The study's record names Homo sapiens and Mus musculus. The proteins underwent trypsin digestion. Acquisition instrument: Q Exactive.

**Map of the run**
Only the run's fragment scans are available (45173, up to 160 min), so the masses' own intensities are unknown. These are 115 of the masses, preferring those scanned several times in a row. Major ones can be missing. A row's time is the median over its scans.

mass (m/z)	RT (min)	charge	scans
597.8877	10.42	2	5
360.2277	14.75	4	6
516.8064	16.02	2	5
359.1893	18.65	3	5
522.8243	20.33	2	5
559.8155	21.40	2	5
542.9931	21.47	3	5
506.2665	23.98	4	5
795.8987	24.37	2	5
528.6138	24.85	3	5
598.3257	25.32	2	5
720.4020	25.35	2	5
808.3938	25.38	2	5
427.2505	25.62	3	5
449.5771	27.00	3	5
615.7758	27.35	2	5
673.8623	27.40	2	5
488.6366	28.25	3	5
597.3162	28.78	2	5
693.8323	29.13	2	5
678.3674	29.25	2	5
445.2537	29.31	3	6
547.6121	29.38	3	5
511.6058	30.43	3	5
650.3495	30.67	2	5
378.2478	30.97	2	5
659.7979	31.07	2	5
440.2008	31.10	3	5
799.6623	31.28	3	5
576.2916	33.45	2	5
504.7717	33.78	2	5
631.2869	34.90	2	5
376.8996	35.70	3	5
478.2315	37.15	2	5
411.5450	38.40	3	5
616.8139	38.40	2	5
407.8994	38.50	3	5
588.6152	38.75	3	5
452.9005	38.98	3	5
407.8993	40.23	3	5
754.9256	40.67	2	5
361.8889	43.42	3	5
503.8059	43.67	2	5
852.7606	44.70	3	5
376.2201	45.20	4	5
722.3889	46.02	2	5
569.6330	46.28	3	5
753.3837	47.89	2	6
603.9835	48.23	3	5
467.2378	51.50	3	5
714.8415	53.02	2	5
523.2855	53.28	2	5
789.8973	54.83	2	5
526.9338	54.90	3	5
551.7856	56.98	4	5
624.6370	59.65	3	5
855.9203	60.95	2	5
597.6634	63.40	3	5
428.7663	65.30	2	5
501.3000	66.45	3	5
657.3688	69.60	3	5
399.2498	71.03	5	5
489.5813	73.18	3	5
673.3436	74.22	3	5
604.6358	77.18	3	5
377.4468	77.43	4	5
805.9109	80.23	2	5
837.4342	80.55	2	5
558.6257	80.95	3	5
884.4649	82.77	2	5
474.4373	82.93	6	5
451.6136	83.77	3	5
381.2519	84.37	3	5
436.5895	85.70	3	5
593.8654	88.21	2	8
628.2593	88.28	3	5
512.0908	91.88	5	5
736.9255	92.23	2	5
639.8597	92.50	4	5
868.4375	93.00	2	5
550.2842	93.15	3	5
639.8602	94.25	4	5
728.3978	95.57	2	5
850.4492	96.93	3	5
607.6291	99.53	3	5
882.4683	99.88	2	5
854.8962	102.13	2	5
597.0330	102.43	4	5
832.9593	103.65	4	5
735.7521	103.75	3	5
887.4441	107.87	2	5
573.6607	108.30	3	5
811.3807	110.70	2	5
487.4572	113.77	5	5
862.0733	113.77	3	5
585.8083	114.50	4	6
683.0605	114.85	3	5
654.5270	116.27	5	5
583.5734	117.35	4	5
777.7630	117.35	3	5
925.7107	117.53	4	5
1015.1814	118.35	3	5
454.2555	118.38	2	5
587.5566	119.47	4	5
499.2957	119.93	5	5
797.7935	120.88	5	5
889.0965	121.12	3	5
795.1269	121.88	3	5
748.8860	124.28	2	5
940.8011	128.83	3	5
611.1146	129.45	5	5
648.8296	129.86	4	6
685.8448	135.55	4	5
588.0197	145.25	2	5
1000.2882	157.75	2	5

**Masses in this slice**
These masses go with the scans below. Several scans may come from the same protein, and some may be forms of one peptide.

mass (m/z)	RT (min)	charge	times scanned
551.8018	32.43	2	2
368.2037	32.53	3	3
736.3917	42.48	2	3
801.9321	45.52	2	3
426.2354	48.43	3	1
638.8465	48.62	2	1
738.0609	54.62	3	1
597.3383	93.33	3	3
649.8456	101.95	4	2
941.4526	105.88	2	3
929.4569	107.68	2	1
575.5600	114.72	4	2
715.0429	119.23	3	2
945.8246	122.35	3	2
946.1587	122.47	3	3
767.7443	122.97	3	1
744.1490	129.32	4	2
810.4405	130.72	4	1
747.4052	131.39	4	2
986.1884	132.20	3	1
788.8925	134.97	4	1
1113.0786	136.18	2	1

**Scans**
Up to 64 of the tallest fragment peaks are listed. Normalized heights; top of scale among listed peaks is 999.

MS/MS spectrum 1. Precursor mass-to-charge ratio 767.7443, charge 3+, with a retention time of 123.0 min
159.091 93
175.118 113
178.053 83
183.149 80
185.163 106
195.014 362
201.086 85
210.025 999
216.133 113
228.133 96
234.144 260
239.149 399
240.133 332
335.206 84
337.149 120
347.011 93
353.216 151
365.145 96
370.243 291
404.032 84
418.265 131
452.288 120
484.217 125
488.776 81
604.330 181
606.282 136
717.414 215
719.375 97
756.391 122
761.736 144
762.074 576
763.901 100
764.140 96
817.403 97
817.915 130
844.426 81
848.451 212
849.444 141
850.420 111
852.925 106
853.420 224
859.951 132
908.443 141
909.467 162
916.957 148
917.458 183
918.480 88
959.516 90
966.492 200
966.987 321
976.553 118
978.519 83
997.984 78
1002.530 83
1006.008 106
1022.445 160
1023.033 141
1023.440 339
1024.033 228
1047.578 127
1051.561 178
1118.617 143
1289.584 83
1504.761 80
Leading candidate: QKIVQAEGEAEAAKMLGEALSK - 99%
From: Prohibitin-2 (PHB2, Q99623)
Explained peaks:
| m/z | ion |
|---|---|
| 201.086 | AE internal |
| 216.133 | y2-H2O |
| 228.133 | VQ internal |
| 234.144 | y2 |
| 239.149 | b2-H2O |
| 240.133 | b2-NH3 |
| 353.216 | b3-NH3 |
| 370.243 | b3 |
| 418.265 | y4 |
| 452.288 | b4-NH3 |
| 488.776 | y9^2 |
| 604.330 | y6 |
| 717.414 | y7 |
| 761.736 | precursor-H2O^3 |
| 762.074 | precursor-NH3^3 |
| 817.403 | y16^2 |
| 848.451 | y8 |
| 849.444 | b16^2 |
| 852.925 | y17^2 |
| 908.443 | y18-NH3^2 |
| 916.957 | y18^2 |
| 917.458 | y18^2 iso1 |
| 959.516 | y9-NH3 |
| 966.492 | y19^2 |
| 966.987 | y19^2 iso1 |
| 976.553 | y9 |
| 1023.033 | y20^2 |
| 1047.578 | y10 |
| 1118.617 | y11 |
| 1504.761 | y15 |

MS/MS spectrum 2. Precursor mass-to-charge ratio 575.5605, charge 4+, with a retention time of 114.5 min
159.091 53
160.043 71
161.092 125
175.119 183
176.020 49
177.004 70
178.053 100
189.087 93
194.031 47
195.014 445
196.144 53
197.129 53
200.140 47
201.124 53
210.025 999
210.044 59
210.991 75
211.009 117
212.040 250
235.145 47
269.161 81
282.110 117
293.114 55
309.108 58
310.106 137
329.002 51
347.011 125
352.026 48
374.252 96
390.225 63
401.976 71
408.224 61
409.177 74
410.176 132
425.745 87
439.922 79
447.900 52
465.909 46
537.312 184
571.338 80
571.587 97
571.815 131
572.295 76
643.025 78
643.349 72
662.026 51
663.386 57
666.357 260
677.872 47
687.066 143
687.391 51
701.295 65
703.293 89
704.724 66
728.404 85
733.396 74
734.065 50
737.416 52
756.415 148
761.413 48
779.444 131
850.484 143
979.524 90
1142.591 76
Leading candidate: TSEEEKKLLVYEALEYAKR - 99%
From: Regulator of microtubule dynamics protein 1 (RMDN1, Q96DB5)
Explained peaks:
| m/z | ion |
|---|---|
| 161.092 | a2 |
| 175.119 | y1 |
| 189.087 | b2 |
| 269.161 | y4^2 |
| 374.252 | y3 |
| 390.225 | y6^2 |
| 425.745 | y7^2 |
| 537.312 | y4 |
| 666.357 | y5 |
| 677.872 | y11^2 |
| 733.396 | y18^3 |
| 779.444 | y6 |
| 850.484 | y7 |
| 979.524 | y8 |
| 1142.591 | y9 |

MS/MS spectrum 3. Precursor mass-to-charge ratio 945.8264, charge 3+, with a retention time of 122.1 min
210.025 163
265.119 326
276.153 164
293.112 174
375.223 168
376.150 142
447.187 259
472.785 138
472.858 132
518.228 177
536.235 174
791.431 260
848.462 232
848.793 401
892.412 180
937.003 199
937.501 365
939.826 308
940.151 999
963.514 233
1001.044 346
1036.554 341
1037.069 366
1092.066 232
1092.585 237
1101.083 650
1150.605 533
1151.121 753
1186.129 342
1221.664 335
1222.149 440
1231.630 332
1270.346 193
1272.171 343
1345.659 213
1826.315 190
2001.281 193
Leading candidate: EYTAAVEAKQVAQQEAQRAQFLVEK - 90%
From: Prohibitin-2 (PHB2, Q99623)
Explained peaks:
| m/z | ion |
|---|---|
| 265.119 | a2 |
| 276.153 | y2 |
| 293.112 | b2 |
| 375.223 | y3 |
| 376.150 | b3-H2O |
| 447.187 | b4-H2O |
| 518.228 | b5-H2O |
| 536.235 | b5 |
| 937.003 | y16^2 |
| 937.501 | y16^2 iso1 |
| 939.826 | precursor-H2O^3 |
| 940.151 | precursor-NH3^3 |
| 1001.044 | y17^2 |
| 1036.554 | y18^2 |
| 1092.066 | b20-H2O^2 |
| 1092.585 | y19-NH3^2 |
| 1101.083 | y19^2 |
| 1150.605 | y20^2 |
| 1186.129 | y21^2 |
| 1221.664 | y22^2 |
| 1272.171 | y23^2 |

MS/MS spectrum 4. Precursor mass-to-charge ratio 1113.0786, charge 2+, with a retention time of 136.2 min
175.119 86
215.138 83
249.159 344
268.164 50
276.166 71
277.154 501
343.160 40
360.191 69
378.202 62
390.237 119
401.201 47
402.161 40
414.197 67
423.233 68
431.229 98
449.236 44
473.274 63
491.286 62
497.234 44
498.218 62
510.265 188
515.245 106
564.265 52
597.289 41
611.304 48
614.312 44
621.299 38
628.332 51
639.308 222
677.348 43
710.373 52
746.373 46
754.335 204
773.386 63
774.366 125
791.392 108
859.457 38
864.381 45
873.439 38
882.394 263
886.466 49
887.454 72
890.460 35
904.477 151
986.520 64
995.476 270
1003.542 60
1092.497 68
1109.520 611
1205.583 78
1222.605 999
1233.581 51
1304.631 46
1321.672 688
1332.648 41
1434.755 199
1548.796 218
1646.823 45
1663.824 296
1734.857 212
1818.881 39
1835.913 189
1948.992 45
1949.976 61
Leading candidate: IYLTADNLVLNLQDESFTR - 99%
From: Prohibitin-2 (PHB2, Q99623)
Explained peaks:
| m/z | ion |
|---|---|
| 175.119 | y1 |
| 215.138 | LT internal |
| 249.159 | a2 |
| 276.166 | y2 |
| 277.154 | b2 |
| 343.160 | DNL internal |
| 360.191 | YLT-H2O internal |
| 378.202 | YLT internal |
| 390.237 | b3 |
| 401.201 | LTAD internal |
| 402.161 | TADN internal |
| 414.197 | ADNL internal |
| 423.233 | y3 |
| 449.236 | YLTA internal |
| 473.274 | b4-H2O |
| 491.286 | b4 |
| 510.265 | y4 |
| 621.299 | y5-H2O |
| 639.308 | y5 |
| 677.348 | b6 |
| 754.335 | y6 |
| 773.386 | b7-H2O |
| 774.366 | b7-NH3 |
| 791.392 | b7 |
| 864.381 | y7-H2O |
| 882.394 | y7 |
| 886.466 | b8-H2O |
| 887.454 | b8-NH3 |
| 904.477 | b8 |
| 986.520 | b9-NH3 |
| 995.476 | y8 |
| 1003.542 | b9 |
| 1092.497 | y9-NH3 |
| 1109.520 | y9 |
| 1205.583 | y10-NH3 |
| 1222.605 | y10 |
| 1321.672 | y11 |
| 1434.755 | y12 |
| 1548.796 | y13 |
| 1663.824 | y14 |
| 1734.857 | y15 |
| 1818.881 | y16-NH3 |
| 1835.913 | y16 |
| 1948.992 | y17 |
| 1949.976 | b17 |

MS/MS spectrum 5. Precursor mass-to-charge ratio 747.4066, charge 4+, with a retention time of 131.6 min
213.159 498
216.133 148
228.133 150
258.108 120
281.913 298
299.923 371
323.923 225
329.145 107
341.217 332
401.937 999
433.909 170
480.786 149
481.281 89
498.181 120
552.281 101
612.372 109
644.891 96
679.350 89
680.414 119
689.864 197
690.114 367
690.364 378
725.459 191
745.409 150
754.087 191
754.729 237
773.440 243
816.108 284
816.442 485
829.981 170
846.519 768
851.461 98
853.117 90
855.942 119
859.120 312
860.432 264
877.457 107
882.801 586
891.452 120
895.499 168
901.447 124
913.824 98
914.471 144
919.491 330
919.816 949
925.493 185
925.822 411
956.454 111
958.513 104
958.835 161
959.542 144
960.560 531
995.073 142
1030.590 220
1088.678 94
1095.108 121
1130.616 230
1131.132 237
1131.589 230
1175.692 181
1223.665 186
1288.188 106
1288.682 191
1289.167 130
Leading candidate: IVQAEGEAEAAKMLGEALSKNPGYIKLR - 99%
From: Prohibitin-2 (PHB2, Q99623)
Explained peaks:
| m/z | ion |
|---|---|
| 213.159 | b2 |
| 216.133 | SK internal |
| 228.133 | VQ internal |
| 258.108 | AEG internal |
| 329.145 | QAE internal |
| 341.217 | b3 |
| 480.786 | y8^2 |
| 644.891 | y11^2 |
| 680.414 | y12^2 |
| 754.087 | y21^3 |
| 773.440 | y14^2 |
| 816.108 | y23^3 |
| 816.442 | y23^3 iso1 |
| 829.981 | y15^2 |
| 846.519 | y7 |
| 859.120 | y24^3 |
| 882.801 | y25^3 |
| 895.499 | y16^2 |
| 925.493 | y26^3 |
| 925.822 | y26^3 iso1 |
| 958.513 | y27^3 |
| 959.542 | y17^2 |
| 960.560 | y8 |
| 995.073 | y18^2 |
| 1030.590 | y19^2 |
| 1095.108 | y20^2 |
| 1130.616 | y21^2 |
| 1175.692 | y10 |
| 1223.665 | y23^2 |
| 1288.188 | y24^2 |
| 1288.682 | y24^2 iso1 |

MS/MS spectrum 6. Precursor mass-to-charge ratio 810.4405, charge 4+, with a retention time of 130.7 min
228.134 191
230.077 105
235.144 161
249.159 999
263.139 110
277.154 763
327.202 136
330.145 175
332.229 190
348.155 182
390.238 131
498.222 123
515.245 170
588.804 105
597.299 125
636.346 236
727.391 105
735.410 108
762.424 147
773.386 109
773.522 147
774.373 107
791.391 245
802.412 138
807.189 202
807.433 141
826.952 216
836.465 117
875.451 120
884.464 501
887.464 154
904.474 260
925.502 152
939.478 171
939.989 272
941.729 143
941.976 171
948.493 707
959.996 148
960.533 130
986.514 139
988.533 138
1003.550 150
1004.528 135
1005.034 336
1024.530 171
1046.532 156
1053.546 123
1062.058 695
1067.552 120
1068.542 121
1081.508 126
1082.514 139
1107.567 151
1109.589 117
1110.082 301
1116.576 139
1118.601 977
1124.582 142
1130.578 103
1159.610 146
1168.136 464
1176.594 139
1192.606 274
Relative to scan 4, this peptide measures about 1013.59 Da heavier. Shared peaks include that scan's b2, b3, b7, b8 and b9.
Leading candidate: IYLTADNLVLNLQDESFTRGSDSLIKGKK - 90%
From: Prohibitin-2 (PHB2, Q99623)
Explained peaks:
| m/z | ion |
|---|---|
| 228.134 | NL internal |
| 230.077 | DN internal |
| 249.159 | a2 |
| 277.154 | b2 |
| 327.202 | NLV internal |
| 332.229 | y3 |
| 390.238 | b3 |
| 762.424 | y14^2 |
| 773.386 | b7-H2O |
| 773.522 | y7 |
| 791.391 | b7 |
| 826.952 | y15^2 |
| 875.451 | y16-H2O^2 |
| 884.464 | y16^2 |
| 904.474 | b8 |
| 948.493 | y17^2 |
| 986.514 | b9-NH3 |
| 1003.550 | b9 |
| 1005.034 | y18^2 |
| 1053.546 | y19-NH3^2 |
| 1062.058 | y19^2 |
| 1109.589 | y20-H2O^2 |
| 1110.082 | y20-NH3^2 |
| 1118.601 | y20^2 |
| 1159.610 | y21-NH3^2 |
| 1168.136 | y21^2 |

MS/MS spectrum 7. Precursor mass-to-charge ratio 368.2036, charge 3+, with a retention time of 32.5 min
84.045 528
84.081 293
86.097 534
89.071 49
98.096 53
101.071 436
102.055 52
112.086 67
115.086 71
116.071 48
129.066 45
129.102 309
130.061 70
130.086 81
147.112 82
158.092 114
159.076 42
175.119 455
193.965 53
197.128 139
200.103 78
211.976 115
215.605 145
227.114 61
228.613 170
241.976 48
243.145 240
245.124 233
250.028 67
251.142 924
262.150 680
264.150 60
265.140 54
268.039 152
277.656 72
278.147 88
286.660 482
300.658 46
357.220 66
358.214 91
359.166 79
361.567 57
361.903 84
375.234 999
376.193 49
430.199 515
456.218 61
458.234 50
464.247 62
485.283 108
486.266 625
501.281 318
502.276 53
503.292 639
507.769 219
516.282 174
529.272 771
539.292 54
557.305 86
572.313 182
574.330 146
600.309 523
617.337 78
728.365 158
Leading candidate: ASRDVAQLSR - 99%
From: Regulator of microtubule dynamics protein 1 (RMDN1, Q96DB5)
Explained peaks:
| m/z | ion |
|---|---|
| 84.045 | immonium Q-NH3 |
| 86.097 | immonium L/I |
| 101.071 | immonium Q |
| 112.086 | immonium R-NH3 |
| 158.092 | b3^2 |
| 159.076 | b2 |
| 175.119 | y1 |
| 200.103 | AQ internal |
| 215.605 | b4^2 |
| 243.145 | y4-H2O^2 |
| 245.124 | y2-NH3 |
| 262.150 | y2 |
| 265.140 | b5^2 |
| 300.658 | b6^2 |
| 357.220 | y3-H2O |
| 359.166 | SRD internal |
| 375.234 | y3 |
| 430.199 | b4 |
| 458.234 | SRDV internal |
| 485.283 | y4-H2O |
| 486.266 | y4-NH3 |
| 503.292 | y4 |
| 507.769 | y9-NH3^2 |
| 516.282 | y9^2 |
| 529.272 | b5 |
| 557.305 | y5-NH3 |
| 572.313 | a6 |
| 574.330 | y5 |
| 600.309 | b6 |
| 728.365 | b7 |

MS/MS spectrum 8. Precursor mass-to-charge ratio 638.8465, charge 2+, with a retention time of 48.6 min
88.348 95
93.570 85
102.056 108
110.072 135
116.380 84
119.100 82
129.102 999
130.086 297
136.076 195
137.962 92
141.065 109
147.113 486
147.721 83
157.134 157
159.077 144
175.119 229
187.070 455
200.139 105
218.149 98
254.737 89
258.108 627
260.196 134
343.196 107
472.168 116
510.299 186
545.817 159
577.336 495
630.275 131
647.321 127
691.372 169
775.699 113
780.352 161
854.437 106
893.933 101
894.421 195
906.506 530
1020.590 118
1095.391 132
Leading candidate: GEALSKNPGYIK - 99%
From: Prohibitin-2 (PHB2, Q99623)
Explained peaks:
| m/z | ion |
|---|---|
| 102.056 | immonium E |
| 129.102 | y1-H2O |
| 130.086 | y1-NH3 |
| 136.076 | immonium Y |
| 147.113 | y1 |
| 159.077 | a2 |
| 187.070 | b2 |
| 258.108 | b3 |
| 260.196 | y2 |
| 510.299 | y9^2 |
| 545.817 | y10^2 |
| 577.336 | y5 |
| 691.372 | y6 |
| 854.437 | b9 |
| 906.506 | y8 |

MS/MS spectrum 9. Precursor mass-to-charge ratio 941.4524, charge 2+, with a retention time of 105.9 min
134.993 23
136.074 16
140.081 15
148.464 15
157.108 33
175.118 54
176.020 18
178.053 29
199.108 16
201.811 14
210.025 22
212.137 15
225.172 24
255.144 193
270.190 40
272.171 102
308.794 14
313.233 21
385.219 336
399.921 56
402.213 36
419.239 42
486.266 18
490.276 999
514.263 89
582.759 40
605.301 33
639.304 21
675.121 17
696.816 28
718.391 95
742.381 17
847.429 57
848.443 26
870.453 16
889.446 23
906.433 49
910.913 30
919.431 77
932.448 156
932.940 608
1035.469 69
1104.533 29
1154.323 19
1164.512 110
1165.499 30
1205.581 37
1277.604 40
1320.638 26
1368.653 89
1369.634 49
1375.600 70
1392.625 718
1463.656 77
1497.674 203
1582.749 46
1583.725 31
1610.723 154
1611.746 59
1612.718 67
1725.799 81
Leading candidate: RLDEYTQEEIDAFPR - 99%
From: Large ribosomal subunit protein uL13m (MRPL13, Q9BYD1)
Explained peaks:
| m/z | ion |
|---|---|
| 136.074 | immonium Y |
| 157.108 | y1-H2O |
| 175.118 | y1 |
| 255.144 | y2-NH3 |
| 270.190 | b2 |
| 272.171 | y2 |
| 385.219 | b3 |
| 402.213 | y3-NH3 |
| 419.239 | y3 |
| 486.266 | a4 |
| 490.276 | y4 |
| 514.263 | b4 |
| 582.759 | b9^2 |
| 605.301 | y5 |
| 639.304 | b10^2 |
| 696.816 | b11^2 |
| 718.391 | y6 |
| 847.429 | y7 |
| 906.433 | b7 |
| 932.448 | precursor-H2O^2 |
| 932.940 | precursor-NH3^2 |
| 1035.469 | b8 |
| 1104.533 | y9 |
| 1164.512 | b9 |
| 1205.581 | y10 |
| 1277.604 | b10 |
| 1368.653 | y11 |
| 1375.600 | b11-NH3 |
| 1392.625 | b11 |
| 1463.656 | b12 |
| 1497.674 | y12 |
| 1610.723 | b13 |
| 1612.718 | y13 |
| 1725.799 | y14 |

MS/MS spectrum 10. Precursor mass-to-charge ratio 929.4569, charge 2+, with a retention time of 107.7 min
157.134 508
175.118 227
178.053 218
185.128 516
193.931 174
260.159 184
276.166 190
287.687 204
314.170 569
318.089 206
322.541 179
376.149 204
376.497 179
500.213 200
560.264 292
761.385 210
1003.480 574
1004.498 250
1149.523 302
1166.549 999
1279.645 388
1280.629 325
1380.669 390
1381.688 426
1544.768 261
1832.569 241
Leading candidate: no reliable match

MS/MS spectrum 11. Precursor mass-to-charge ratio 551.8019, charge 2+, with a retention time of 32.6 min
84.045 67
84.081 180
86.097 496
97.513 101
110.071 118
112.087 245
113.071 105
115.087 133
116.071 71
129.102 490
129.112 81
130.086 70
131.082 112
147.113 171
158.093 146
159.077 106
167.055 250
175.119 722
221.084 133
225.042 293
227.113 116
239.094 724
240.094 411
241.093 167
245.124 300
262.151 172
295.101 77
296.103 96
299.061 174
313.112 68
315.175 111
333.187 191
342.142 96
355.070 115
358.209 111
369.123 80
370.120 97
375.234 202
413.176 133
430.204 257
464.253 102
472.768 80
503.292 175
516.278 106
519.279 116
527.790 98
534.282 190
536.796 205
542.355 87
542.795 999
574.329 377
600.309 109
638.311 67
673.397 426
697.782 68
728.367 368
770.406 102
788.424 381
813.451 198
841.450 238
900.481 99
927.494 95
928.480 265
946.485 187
The same neutral mass as scan 7, in a different charge state and at about the same time. The peaks in common include scan 7's b6, b7, y1, y2, y3, y4, y5 and y9^2.
Leading candidate: ASRDVAQLSR - 99%
From: Regulator of microtubule dynamics protein 1 (RMDN1, Q96DB5)
Explained peaks:
| m/z | ion |
|---|---|
| 84.045 | immonium Q-NH3 |
| 86.097 | immonium L/I |
| 112.087 | immonium R-NH3 |
| 129.112 | immonium R |
| 131.082 | a2 |
| 158.093 | y1-NH3 |
| 159.077 | b2 |
| 175.119 | y1 |
| 245.124 | y2-NH3 |
| 262.151 | y2 |
| 315.175 | b3 |
| 358.209 | y3-NH3 |
| 375.234 | y3 |
| 413.176 | b4-NH3 |
| 430.204 | b4 |
| 464.253 | y8-NH3^2 |
| 472.768 | y8^2 |
| 503.292 | y4 |
| 516.278 | y9^2 |
| 542.795 | precursor-H2O^2 |
| 574.329 | y5 |
| 600.309 | b6 |
| 673.397 | y6 |
| 728.367 | b7 |
| 770.406 | y7-H2O |
| 788.424 | y7 |
| 813.451 | a8 |
| 841.450 | b8 |
| 900.481 | a9 |
| 927.494 | y8-NH3 |
| 928.480 | b9 |

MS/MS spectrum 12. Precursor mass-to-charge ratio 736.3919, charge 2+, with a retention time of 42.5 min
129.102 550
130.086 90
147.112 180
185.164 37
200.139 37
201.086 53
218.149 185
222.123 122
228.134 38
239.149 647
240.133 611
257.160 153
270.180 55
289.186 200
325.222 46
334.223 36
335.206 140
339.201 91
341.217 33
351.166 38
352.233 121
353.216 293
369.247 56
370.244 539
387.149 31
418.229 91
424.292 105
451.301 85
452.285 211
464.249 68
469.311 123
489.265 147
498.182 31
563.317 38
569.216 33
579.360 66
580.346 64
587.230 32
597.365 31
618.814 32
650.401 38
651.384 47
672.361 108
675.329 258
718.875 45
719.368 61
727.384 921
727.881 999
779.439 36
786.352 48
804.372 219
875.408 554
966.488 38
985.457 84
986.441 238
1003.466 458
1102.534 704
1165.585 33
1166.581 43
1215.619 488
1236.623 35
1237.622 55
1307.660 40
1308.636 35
Compared with scan 1, this peptide measures about 829.44 Da lighter. Recurring here: scan 1's b3. Shifted by that mass: scan 1's y9 to 147.112 (y1 here), y15 to 675.329 (y7 here).
Leading candidate: QKIVQAEGEAEAAK - 99%
From: Prohibitin-2 (PHB2, Q99623)
Explained peaks:
| m/z | ion |
|---|---|
| 129.102 | y1-H2O |
| 130.086 | y1-NH3 |
| 147.112 | y1 |
| 200.139 | y2-H2O |
| 201.086 | AE internal |
| 218.149 | y2 |
| 228.134 | VQ internal |
| 239.149 | b2-H2O |
| 240.133 | b2-NH3 |
| 257.160 | b2 |
| 289.186 | y3 |
| 341.217 | IVQ internal |
| 352.233 | b3-H2O |
| 353.216 | b3-NH3 |
| 370.244 | b3 |
| 387.149 | AEGE internal |
| 418.229 | y4 |
| 451.301 | b4-H2O |
| 452.285 | b4-NH3 |
| 469.311 | b4 |
| 489.265 | y5 |
| 579.360 | b5-H2O |
| 580.346 | b5-NH3 |
| 597.365 | b5 |
| 618.814 | b12-H2O^2 |
| 650.401 | b6-H2O |
| 651.384 | b6-NH3 |
| 672.361 | y13^2 |
| 675.329 | y7 |
| 727.384 | precursor-H2O^2 |
| 727.881 | precursor-NH3^2 |
| 779.439 | b7-H2O |
| 804.372 | y8 |
| 875.408 | y9 |
| 966.488 | b9-NH3 |
| 985.457 | y10-H2O |
| 986.441 | y10-NH3 |
| 1003.466 | y10 |
| 1102.534 | y11 |
| 1165.585 | b11-H2O |
| 1166.581 | b11-H2O iso1 |
| 1215.619 | y12 |
| 1236.623 | b12-H2O |
| 1307.660 | b13-H2O |
| 1308.636 | b13-NH3 |

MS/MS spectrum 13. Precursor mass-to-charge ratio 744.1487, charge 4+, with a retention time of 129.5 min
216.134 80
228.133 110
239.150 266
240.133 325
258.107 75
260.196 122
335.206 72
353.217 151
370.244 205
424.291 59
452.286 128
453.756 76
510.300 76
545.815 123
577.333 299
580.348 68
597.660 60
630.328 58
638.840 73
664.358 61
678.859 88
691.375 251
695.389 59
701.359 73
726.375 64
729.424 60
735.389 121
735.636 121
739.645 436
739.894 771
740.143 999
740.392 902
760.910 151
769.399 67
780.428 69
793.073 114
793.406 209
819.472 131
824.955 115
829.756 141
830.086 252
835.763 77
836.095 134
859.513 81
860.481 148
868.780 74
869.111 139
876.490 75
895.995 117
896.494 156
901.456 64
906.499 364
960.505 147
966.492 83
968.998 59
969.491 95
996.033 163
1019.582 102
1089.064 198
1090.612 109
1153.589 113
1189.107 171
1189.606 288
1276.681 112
Compared with scan 1, the neutral mass is about 672.35 Da heavier. Recurring here: scan 1's b3. Shifted by that mass, divided by the ion's charge: scan 1's y2 to 906.499 (y8 here), y4 to 1090.612 (y10 here), y6 to 1276.681 (y12 here), y9^2 to 824.955 (y15^2 here), y16^2 to 1153.589 (y22^2 here).
Leading candidate: QKIVQAEGEAEAAKMLGEALSKNPGYIK - 99%
From: Prohibitin-2 (PHB2, Q99623)
Explained peaks:
| m/z | ion |
|---|---|
| 216.134 | SK internal |
| 228.133 | VQ internal |
| 239.150 | b2-H2O |
| 240.133 | b2-NH3 |
| 258.107 | AEG internal |
| 260.196 | y2 |
| 353.217 | b3-NH3 |
| 370.244 | b3 |
| 452.286 | b4-NH3 |
| 453.756 | y8^2 |
| 510.300 | y9^2 |
| 545.815 | y10^2 |
| 577.333 | y5 |
| 580.348 | b5-NH3 |
| 597.660 | y17^3 |
| 630.328 | y12-NH3^2 |
| 638.840 | y12^2 |
| 664.358 | y19^3 |
| 691.375 | y6 |
| 695.389 | y13^2 |
| 726.375 | y21^3 |
| 739.645 | precursor-H2O^4 |
| 739.894 | precursor-NH3^4 |
| 740.143 | precursor-NH3^4 iso1 |
| 740.392 | precursor-NH3^4 iso2 |
| 760.910 | y14^2 |
| 769.399 | y22^3 |
| 780.428 | b7-NH3 |
| 793.073 | y23^3 |
| 793.406 | y23^3 iso1 |
| 819.472 | y7 |
| 824.955 | y15^2 |
| 835.763 | y24^3 |
| 836.095 | y24^3 iso1 |
| 860.481 | y16^2 |
| 868.780 | y25^3 |
| 869.111 | y25^3 iso1 |
| 895.995 | y17^2 |
| 896.494 | y17^2 iso1 |
| 906.499 | y8 |
| 960.505 | y18^2 |
| 966.492 | b9-NH3 |
| 968.998 | b19-H2O^2 |
| 969.491 | b19-NH3^2 |
| 996.033 | y19^2 |
| 1019.582 | y9 |
| 1089.064 | y21^2 |
| 1090.612 | y10 |
| 1153.589 | y22^2 |
| 1189.107 | y23^2 |
| 1189.606 | y23^2 iso1 |
| 1276.681 | y12 |

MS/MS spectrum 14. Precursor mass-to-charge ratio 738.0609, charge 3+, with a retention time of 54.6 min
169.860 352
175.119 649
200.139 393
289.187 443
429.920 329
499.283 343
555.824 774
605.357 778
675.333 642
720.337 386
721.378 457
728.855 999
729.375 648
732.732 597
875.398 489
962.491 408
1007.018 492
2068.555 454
Compared with scan 12, this peptide measures about 740.39 Da heavier. The peaks in common include that scan's y3, y7 and y9.
Leading candidate: AKQEQRQKIVQAEGEAEAAK - 90%
From: Prohibitin-2 (PHB2, Q99623)
Explained peaks:
| m/z | ion |
|---|---|
| 200.139 | b2 |
| 289.187 | y3 |
| 499.283 | b8^2 |
| 555.824 | b9^2 |
| 605.357 | b10^2 |
| 675.333 | y7 |
| 875.398 | y9 |
| 962.491 | b17^2 |
| 1007.018 | y18^2 |

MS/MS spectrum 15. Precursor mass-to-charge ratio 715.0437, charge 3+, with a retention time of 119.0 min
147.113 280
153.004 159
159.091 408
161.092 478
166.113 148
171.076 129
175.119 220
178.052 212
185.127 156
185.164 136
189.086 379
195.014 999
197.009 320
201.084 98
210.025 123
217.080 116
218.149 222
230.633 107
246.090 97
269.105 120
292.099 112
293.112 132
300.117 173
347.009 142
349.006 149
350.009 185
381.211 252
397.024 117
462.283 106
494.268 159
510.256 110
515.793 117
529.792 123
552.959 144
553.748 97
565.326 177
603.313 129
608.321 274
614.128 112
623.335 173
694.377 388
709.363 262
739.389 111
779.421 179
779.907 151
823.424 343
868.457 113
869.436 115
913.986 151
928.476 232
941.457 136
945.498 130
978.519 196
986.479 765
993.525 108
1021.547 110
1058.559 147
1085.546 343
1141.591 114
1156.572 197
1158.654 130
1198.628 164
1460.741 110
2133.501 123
Against scan 2, the neutral mass is about 156.10 Da lighter. Shared peaks include scan 2's b2. Moved by the same mass: scan 2's y3 to 218.149 (y2 here), y4 to 381.211 (y3 here), y5 to 510.256 (y4 here), y6 to 623.335 (y5 here), y7 to 694.377 (y6 here).
Leading candidate: TSEEEKKLLVYEALEYAK - 99%
From: Regulator of microtubule dynamics protein 1 (RMDN1, Q96DB5)
Explained peaks:
| m/z | ion |
|---|---|
| 147.113 | y1 |
| 161.092 | a2 |
| 171.076 | b2-H2O |
| 185.127 | AL internal |
| 189.086 | b2 |
| 217.080 | SE internal |
| 218.149 | y2 |
| 293.112 | YE internal |
| 300.117 | b3-H2O |
| 381.211 | y3 |
| 510.256 | y4 |
| 529.792 | b9^2 |
| 623.335 | y5 |
| 694.377 | y6 |
| 709.363 | precursor-NH3^3 |
| 823.424 | y7 |
| 928.476 | b8-NH3 |
| 945.498 | b8 |
| 986.479 | y8 |
| 1021.547 | y17^2 |
| 1058.559 | b9 |
| 1085.546 | y9 |
| 1198.628 | y10 |

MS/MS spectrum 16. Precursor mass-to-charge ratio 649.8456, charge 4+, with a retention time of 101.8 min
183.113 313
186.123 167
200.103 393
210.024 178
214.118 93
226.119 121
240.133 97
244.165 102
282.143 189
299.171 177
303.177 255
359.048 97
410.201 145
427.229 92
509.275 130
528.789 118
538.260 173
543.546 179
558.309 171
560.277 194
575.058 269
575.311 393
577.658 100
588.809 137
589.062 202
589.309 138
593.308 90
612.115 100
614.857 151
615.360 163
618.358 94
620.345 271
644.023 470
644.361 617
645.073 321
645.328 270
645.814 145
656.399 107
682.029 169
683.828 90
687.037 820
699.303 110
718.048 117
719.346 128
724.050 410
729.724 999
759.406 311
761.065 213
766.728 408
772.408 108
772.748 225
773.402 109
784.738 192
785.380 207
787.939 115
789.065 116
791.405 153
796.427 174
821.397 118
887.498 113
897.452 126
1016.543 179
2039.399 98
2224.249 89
Leading candidate: (-17.03)-QVAQQEAQRAQFLVEKAKQEQR - 99%
From: Prohibitin-2 (PHB2, Q99623)
Explained peaks:
| m/z | ion |
|---|---|
| 183.113 | a2 |
| 282.143 | b3 |
| 299.171 | VAQ internal |
| 303.177 | y2 |
| 410.201 | b4 |
| 427.229 | VAQQ internal |
| 538.260 | b5 |
| 558.309 | y9^2 |
| 560.277 | y4 |
| 577.658 | y14^3 |
| 614.857 | y10^2 |
| 615.360 | y10^2 iso1 |
| 620.345 | y15^3 |
| 644.023 | y16^3 |
| 644.361 | y16^3 iso1 |
| 687.037 | y17^3 |
| 729.724 | y18^3 |
| 759.406 | y6 |
| 772.408 | y19^3 |
| 772.748 | y19^3 iso1 |
| 787.939 | y13^2 |
| 887.498 | y7 |
| 1016.543 | y8 |

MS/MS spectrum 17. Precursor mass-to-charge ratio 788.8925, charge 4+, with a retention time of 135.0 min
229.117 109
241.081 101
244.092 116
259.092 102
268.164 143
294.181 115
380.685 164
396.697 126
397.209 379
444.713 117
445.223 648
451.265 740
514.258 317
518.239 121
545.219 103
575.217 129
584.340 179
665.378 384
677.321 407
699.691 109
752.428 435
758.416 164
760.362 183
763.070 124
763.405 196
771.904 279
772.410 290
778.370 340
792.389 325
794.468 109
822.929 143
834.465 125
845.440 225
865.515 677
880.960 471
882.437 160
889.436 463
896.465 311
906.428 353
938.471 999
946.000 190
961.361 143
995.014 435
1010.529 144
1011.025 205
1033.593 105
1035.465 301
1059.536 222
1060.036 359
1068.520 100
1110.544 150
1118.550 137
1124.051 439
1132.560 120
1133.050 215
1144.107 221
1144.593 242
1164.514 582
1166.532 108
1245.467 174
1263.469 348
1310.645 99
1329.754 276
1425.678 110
Relative to scan 9, this peptide measures about 1270.65 Da heavier. The peaks in common include scan 9's b4, b7, b8 and b9.
Leading candidate: RLDEYTQEEIDAFPRLWTPPEDYRL - 99%
From: Large ribosomal subunit protein uL13m (MRPL13, Q9BYD1)
Explained peaks:
| m/z | ion |
|---|---|
| 229.117 | LD internal |
| 241.081 | EE-H2O internal |
| 259.092 | EE internal |
| 380.685 | b6-H2O^2 |
| 396.697 | y6^2 |
| 444.713 | b7-H2O^2 |
| 445.223 | y7^2 |
| 451.265 | y3 |
| 514.258 | b4 |
| 518.239 | b8^2 |
| 677.321 | b5 |
| 760.362 | b6-H2O |
| 771.904 | y12^2 |
| 772.410 | y12^2 iso1 |
| 778.370 | b6 |
| 792.389 | y6 |
| 845.440 | y13^2 |
| 880.960 | y14^2 |
| 889.436 | y7 |
| 906.428 | b7 |
| 938.471 | y15^2 |
| 995.014 | y16^2 |
| 1035.465 | b8 |
| 1059.536 | y17^2 |
| 1060.036 | y17^2 iso1 |
| 1124.051 | y18^2 |
| 1132.560 | b18^2 |
| 1164.514 | b9 |

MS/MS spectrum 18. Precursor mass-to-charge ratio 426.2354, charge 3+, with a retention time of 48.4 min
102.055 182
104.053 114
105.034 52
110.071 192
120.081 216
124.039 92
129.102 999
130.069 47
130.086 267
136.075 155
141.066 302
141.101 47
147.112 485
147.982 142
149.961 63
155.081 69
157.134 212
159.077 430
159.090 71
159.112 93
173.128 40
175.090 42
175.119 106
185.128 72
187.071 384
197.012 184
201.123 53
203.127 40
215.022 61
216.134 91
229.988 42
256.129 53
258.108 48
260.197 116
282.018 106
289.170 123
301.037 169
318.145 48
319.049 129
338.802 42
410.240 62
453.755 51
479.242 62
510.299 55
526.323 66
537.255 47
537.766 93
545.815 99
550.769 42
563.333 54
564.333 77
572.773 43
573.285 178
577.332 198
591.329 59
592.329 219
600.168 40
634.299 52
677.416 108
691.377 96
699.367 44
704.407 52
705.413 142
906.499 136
Same neutral mass as scan 8, in a different charge state and at about the same time. Recurring here: that scan's b3, y1, y2, y5, y6, y8, y9^2 and y10^2.
Leading candidate: GEALSKNPGYIK - 99%
From: Prohibitin-2 (PHB2, Q99623)
Explained peaks:
| m/z | ion |
|---|---|
| 102.055 | immonium E |
| 129.102 | y1-H2O |
| 130.086 | y1-NH3 |
| 136.075 | immonium Y |
| 147.112 | y1 |
| 159.077 | a2 |
| 187.071 | b2 |
| 258.108 | b3 |
| 260.197 | y2 |
| 289.170 | y5^2 |
| 318.145 | PGY internal |
| 410.240 | y7^2 |
| 453.755 | y8^2 |
| 510.299 | y9^2 |
| 545.815 | y10^2 |
| 577.332 | y5 |
| 691.377 | y6 |
| 906.499 | y8 |

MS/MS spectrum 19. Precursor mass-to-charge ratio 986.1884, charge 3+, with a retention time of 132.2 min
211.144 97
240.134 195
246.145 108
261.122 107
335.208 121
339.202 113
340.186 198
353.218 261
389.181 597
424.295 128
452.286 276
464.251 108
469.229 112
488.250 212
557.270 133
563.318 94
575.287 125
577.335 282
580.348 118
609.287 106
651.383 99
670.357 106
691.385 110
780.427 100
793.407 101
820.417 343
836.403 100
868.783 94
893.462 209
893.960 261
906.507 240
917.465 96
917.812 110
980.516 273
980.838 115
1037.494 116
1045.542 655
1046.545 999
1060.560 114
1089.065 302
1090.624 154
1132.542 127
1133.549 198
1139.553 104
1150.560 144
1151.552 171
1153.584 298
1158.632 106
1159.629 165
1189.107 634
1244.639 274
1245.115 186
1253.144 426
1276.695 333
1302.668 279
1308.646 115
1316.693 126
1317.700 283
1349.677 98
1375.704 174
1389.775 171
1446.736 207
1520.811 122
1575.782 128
Compared with scan 13, this peptide measures about 17.02 Da lighter. The peaks in common include that scan's y6, y8, y10, y12, y21^2, y22^2, y23^2 and y25^3. Shifted by that mass: that scan's b3 to 353.218.
Leading candidate: (-17.03)-QKIVQAEGEAEAAKMLGEALSKNPGYIK - 99%
From: Prohibitin-2 (PHB2, Q99623)
Explained peaks:
| m/z | ion |
|---|---|
| 240.134 | b2 |
| 335.208 | b3-H2O |
| 353.218 | b3 |
| 424.295 | a4 |
| 452.286 | b4 |
| 563.318 | b5-NH3 |
| 577.335 | y5 |
| 580.348 | b5 |
| 651.383 | b6 |
| 691.385 | y6 |
| 780.427 | b7 |
| 820.417 | b8-NH3 |
| 868.783 | y25^3 |
| 906.507 | y8 |
| 980.516 | precursor-NH3^3 |
| 1060.560 | y20^2 |
| 1089.065 | y21^2 |
| 1090.624 | y10 |
| 1153.584 | y22^2 |
| 1189.107 | y23^2 |
| 1244.639 | y24-NH3^2 |
| 1253.144 | y24^2 |
| 1276.695 | y12 |
| 1302.668 | y25^2 |
| 1308.646 | b13 |
| 1389.775 | y13 |
| 1520.811 | y14 |

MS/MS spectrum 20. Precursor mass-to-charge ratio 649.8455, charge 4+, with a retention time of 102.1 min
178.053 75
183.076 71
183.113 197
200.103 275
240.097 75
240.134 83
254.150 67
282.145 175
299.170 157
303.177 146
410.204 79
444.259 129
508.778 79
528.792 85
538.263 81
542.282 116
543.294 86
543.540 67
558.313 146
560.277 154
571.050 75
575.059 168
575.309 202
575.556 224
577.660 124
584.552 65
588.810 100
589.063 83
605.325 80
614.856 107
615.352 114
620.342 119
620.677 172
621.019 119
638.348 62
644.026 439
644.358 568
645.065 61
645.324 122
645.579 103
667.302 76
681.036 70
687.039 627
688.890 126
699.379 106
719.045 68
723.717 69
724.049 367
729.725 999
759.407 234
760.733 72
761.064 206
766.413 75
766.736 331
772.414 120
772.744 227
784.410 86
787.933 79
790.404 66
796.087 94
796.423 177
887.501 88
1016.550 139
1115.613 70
The same precursor as scan 16 and at about the same time. The peaks in common include scan 16's y10^2, y13^2, y14^3, y15^3, y16^3, y17^3, y18^3 and y19^3.
Leading candidate: (-17.03)-QVAQQEAQRAQFLVEKAKQEQR - 99%
From: Prohibitin-2 (PHB2, Q99623)
Explained peaks:
| m/z | ion |
|---|---|
| 183.113 | a2 |
| 200.103 | AQ internal |
| 254.150 | a3 |
| 282.145 | b3 |
| 299.170 | VAQ internal |
| 303.177 | y2 |
| 410.204 | b4 |
| 444.259 | y7^2 |
| 508.778 | y8^2 |
| 538.263 | b5 |
| 558.313 | y9^2 |
| 560.277 | y4 |
| 577.660 | y14^3 |
| 614.856 | y10^2 |
| 615.352 | y10^2 iso1 |
| 620.342 | y15^3 |
| 620.677 | y15^3 iso1 |
| 644.026 | y16^3 |
| 644.358 | y16^3 iso1 |
| 645.579 | precursor-NH3^4 |
| 667.302 | b6 |
| 687.039 | y17^3 |
| 729.725 | y18^3 |
| 759.407 | y6 |
| 772.414 | y19^3 |
| 772.744 | y19^3 iso1 |
| 787.933 | y13^2 |
| 796.087 | y20^3 |
| 796.423 | y20^3 iso1 |
| 887.501 | y7 |
| 1016.550 | y8 |
| 1115.613 | y9 |

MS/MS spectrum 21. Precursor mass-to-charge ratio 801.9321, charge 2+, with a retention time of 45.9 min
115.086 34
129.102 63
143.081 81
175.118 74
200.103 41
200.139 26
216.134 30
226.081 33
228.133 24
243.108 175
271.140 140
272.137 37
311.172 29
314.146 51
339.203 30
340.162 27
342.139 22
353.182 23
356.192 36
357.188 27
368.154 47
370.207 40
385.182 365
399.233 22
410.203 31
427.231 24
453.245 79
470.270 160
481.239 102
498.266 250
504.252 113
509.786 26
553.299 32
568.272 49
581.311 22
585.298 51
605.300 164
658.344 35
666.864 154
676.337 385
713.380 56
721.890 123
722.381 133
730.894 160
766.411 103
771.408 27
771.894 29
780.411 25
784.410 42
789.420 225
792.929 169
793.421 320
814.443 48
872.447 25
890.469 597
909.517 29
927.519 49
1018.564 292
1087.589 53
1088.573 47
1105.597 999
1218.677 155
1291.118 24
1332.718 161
Leading candidate: AAQNISKTIATSQNR - 99%
From: Prohibitin-2 (PHB2, Q99623)
Explained peaks:
| m/z | ion |
|---|---|
| 115.086 | a2 |
| 143.081 | b2 |
| 175.118 | y1 |
| 200.103 | AQ internal |
| 200.139 | NI-CO internal |
| 216.134 | SK internal |
| 228.133 | NI internal |
| 243.108 | QN internal |
| 271.140 | b3 |
| 272.137 | y2-NH3 |
| 314.146 | AQN internal |
| 356.192 | QNI internal |
| 357.188 | a4 |
| 368.154 | b4-NH3 |
| 385.182 | b4 |
| 427.231 | AQNI internal |
| 470.270 | a5 |
| 481.239 | b5-NH3 |
| 498.266 | b5 |
| 504.252 | y4 |
| 509.786 | y9^2 |
| 553.299 | y10^2 |
| 568.272 | b6-NH3 |
| 585.298 | b6 |
| 605.300 | y5 |
| 666.864 | y12^2 |
| 676.337 | y6 |
| 721.890 | y13-H2O^2 |
| 722.381 | y13-NH3^2 |
| 730.894 | y13^2 |
| 766.411 | y14^2 |
| 771.408 | y7-H2O |
| 789.420 | y7 |
| 792.929 | precursor-H2O^2 |
| 793.421 | precursor-NH3^2 |
| 814.443 | b8 |
| 890.469 | y8 |
| 909.517 | b9-H2O |
| 927.519 | b9 |
| 1018.564 | y9 |
| 1087.589 | y10-H2O |
| 1088.573 | y10-NH3 |
| 1105.597 | y10 |
| 1218.677 | y11 |
| 1332.718 | y12 |

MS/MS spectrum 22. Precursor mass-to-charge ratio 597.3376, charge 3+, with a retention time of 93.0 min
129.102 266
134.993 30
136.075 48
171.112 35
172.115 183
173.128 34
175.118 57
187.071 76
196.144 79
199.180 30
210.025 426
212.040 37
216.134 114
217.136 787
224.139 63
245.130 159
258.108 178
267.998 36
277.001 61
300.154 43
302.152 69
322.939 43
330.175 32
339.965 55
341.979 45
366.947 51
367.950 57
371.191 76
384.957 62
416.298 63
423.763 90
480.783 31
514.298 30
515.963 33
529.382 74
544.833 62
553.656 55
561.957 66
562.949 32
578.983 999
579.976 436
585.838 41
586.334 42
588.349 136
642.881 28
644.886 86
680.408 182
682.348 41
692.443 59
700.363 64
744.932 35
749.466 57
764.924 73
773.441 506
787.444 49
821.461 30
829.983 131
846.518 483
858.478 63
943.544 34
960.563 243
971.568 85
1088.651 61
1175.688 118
Against scan 5, this peptide measures about 1196.61 Da lighter. Recurring here: that scan's y7, y8, y8^2, y10, y11^2, y12^2, y14^2 and y15^2.
Leading candidate: MLGEALSKNPGYIKLR - 99%
From: Prohibitin-2 (PHB2, Q99623)
Explained peaks:
| m/z | ion |
|---|---|
| 136.075 | immonium Y |
| 171.112 | LG internal |
| 175.118 | y1 |
| 187.071 | GE internal |
| 216.134 | SK internal |
| 217.136 | a2 |
| 245.130 | b2 |
| 258.108 | GEA internal |
| 300.154 | LGE internal |
| 302.152 | b3 |
| 330.175 | SKN internal |
| 371.191 | LGEA internal |
| 416.298 | y3 |
| 423.763 | y7^2 |
| 480.783 | y8^2 |
| 515.963 | y14^3 |
| 529.382 | y4 |
| 544.833 | y9^2 |
| 553.656 | y15^3 |
| 588.349 | y10^2 |
| 644.886 | y11^2 |
| 680.408 | y12^2 |
| 692.443 | y5 |
| 744.932 | y13^2 |
| 749.466 | y6 |
| 764.924 | y14-NH3^2 |
| 773.441 | y14^2 |
| 821.461 | y15-NH3^2 |
| 829.983 | y15^2 |
| 846.518 | y7 |
| 943.544 | y8-NH3 |
| 960.563 | y8 |
| 1088.651 | y9 |
| 1175.688 | y10 |

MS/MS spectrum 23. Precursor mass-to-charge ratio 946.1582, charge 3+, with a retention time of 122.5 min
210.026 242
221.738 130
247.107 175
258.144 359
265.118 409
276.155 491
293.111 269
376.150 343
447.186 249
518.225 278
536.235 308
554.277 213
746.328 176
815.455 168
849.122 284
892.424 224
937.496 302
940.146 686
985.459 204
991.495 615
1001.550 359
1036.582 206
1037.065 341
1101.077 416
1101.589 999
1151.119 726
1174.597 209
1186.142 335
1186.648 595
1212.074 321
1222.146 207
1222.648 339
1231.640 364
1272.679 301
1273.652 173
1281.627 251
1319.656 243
Leading candidate: EYTAAVEAKQ(+0.98)VAQQEAQRAQFLVEK - 20%; alternatively EYTAAVEAKQVAQ(+0.98)QEAQRAQFLVEK - 20%; alternatively EYTAAVEAKQVAQQ(+0.98)EAQRAQFLVEK - 15%; alternatively EYTAAVEAKQVAQQEAQ(+0.98)RAQFLVEK - 15%
From: Prohibitin-2 (PHB2, Q99623), if the peptide is right
Explained peaks for the first candidate:
| m/z | ion |
|---|---|
| 258.144 | y2-H2O |
| 265.118 | a2 |
| 276.155 | y2 |
| 293.111 | b2 |
| 376.150 | b3-H2O |
| 447.186 | b4-H2O |
| 518.225 | b5-H2O |
| 536.235 | b5 |
| 746.328 | b7-H2O |
| 937.496 | y16^2 |
| 940.146 | precursor-H2O^3 |
| 1001.550 | y17^2 |
| 1037.065 | y18^2 |
| 1101.589 | y19^2 |
| 1151.119 | y20^2 |
| 1186.648 | y21^2 |
| 1222.146 | y22^2 |
| 1222.648 | y22^2 iso1 |
| 1231.640 | b22^2 |
| 1272.679 | y23^2 |

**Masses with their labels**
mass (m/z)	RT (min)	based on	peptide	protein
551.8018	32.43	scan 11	ASRDVAQLSR	RMDN1
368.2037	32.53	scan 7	ASRDVAQLSR	RMDN1
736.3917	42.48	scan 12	QKIVQAEGEAEAAK	PHB2
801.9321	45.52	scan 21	AAQNISKTIATSQNR	PHB2
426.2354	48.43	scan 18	GEALSKNPGYIK	PHB2
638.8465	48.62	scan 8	GEALSKNPGYIK	PHB2
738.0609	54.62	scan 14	AKQEQRQKIVQAEGEAEAAK	PHB2
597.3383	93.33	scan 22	MLGEALSKNPGYIKLR	PHB2
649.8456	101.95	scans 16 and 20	(-17.03)-QVAQQEAQRAQFLVEKAKQEQR	PHB2
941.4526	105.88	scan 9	RLDEYTQEEIDAFPR	MRPL13
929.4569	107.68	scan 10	unassigned	-
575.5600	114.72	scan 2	TSEEEKKLLVYEALEYAKR	RMDN1
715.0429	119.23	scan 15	TSEEEKKLLVYEALEYAK	RMDN1
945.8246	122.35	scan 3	EYTAAVEAKQVAQQEAQRAQFLVEK	PHB2
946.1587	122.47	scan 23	EYTAAVEAKQ(+0.98)VAQQEAQRAQFLVEK (only a guess)	PHB2, if the peptide is right
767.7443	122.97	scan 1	QKIVQAEGEAEAAKMLGEALSK	PHB2
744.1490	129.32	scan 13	QKIVQAEGEAEAAKMLGEALSKNPGYIK	PHB2
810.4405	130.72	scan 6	IYLTADNLVLNLQDESFTRGSDSLIKGKK	PHB2
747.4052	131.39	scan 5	IVQAEGEAEAAKMLGEALSKNPGYIKLR	PHB2
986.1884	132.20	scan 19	(-17.03)-QKIVQAEGEAEAAKMLGEALSKNPGYIK	PHB2
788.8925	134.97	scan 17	RLDEYTQEEIDAFPRLWTPPEDYRL	MRPL13
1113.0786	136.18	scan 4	IYLTADNLVLNLQDESFTR	PHB2

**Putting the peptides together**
- Scans 1, 3, 4, 5, 6, 8, 12, 13, 14, 16, 18, 19, 20, 21 and 22: 12 peptides of Prohibitin-2 (PHB2, Q99623). These scans cover residues 192-252 and 256-299 of its 299 residues. Scan 23 may belong here too.
- Scans 2, 7, 11 and 15: 3 peptides of Regulator of microtubule dynamics protein 1 (RMDN1, Q96DB5). These scans cover residues 124-152 of its 314 residues.
- Scans 9 and 17: 2 peptides of Large ribosomal subunit protein uL13m (MRPL13, Q9BYD1). These scans cover residues 154-178 of its 178 residues.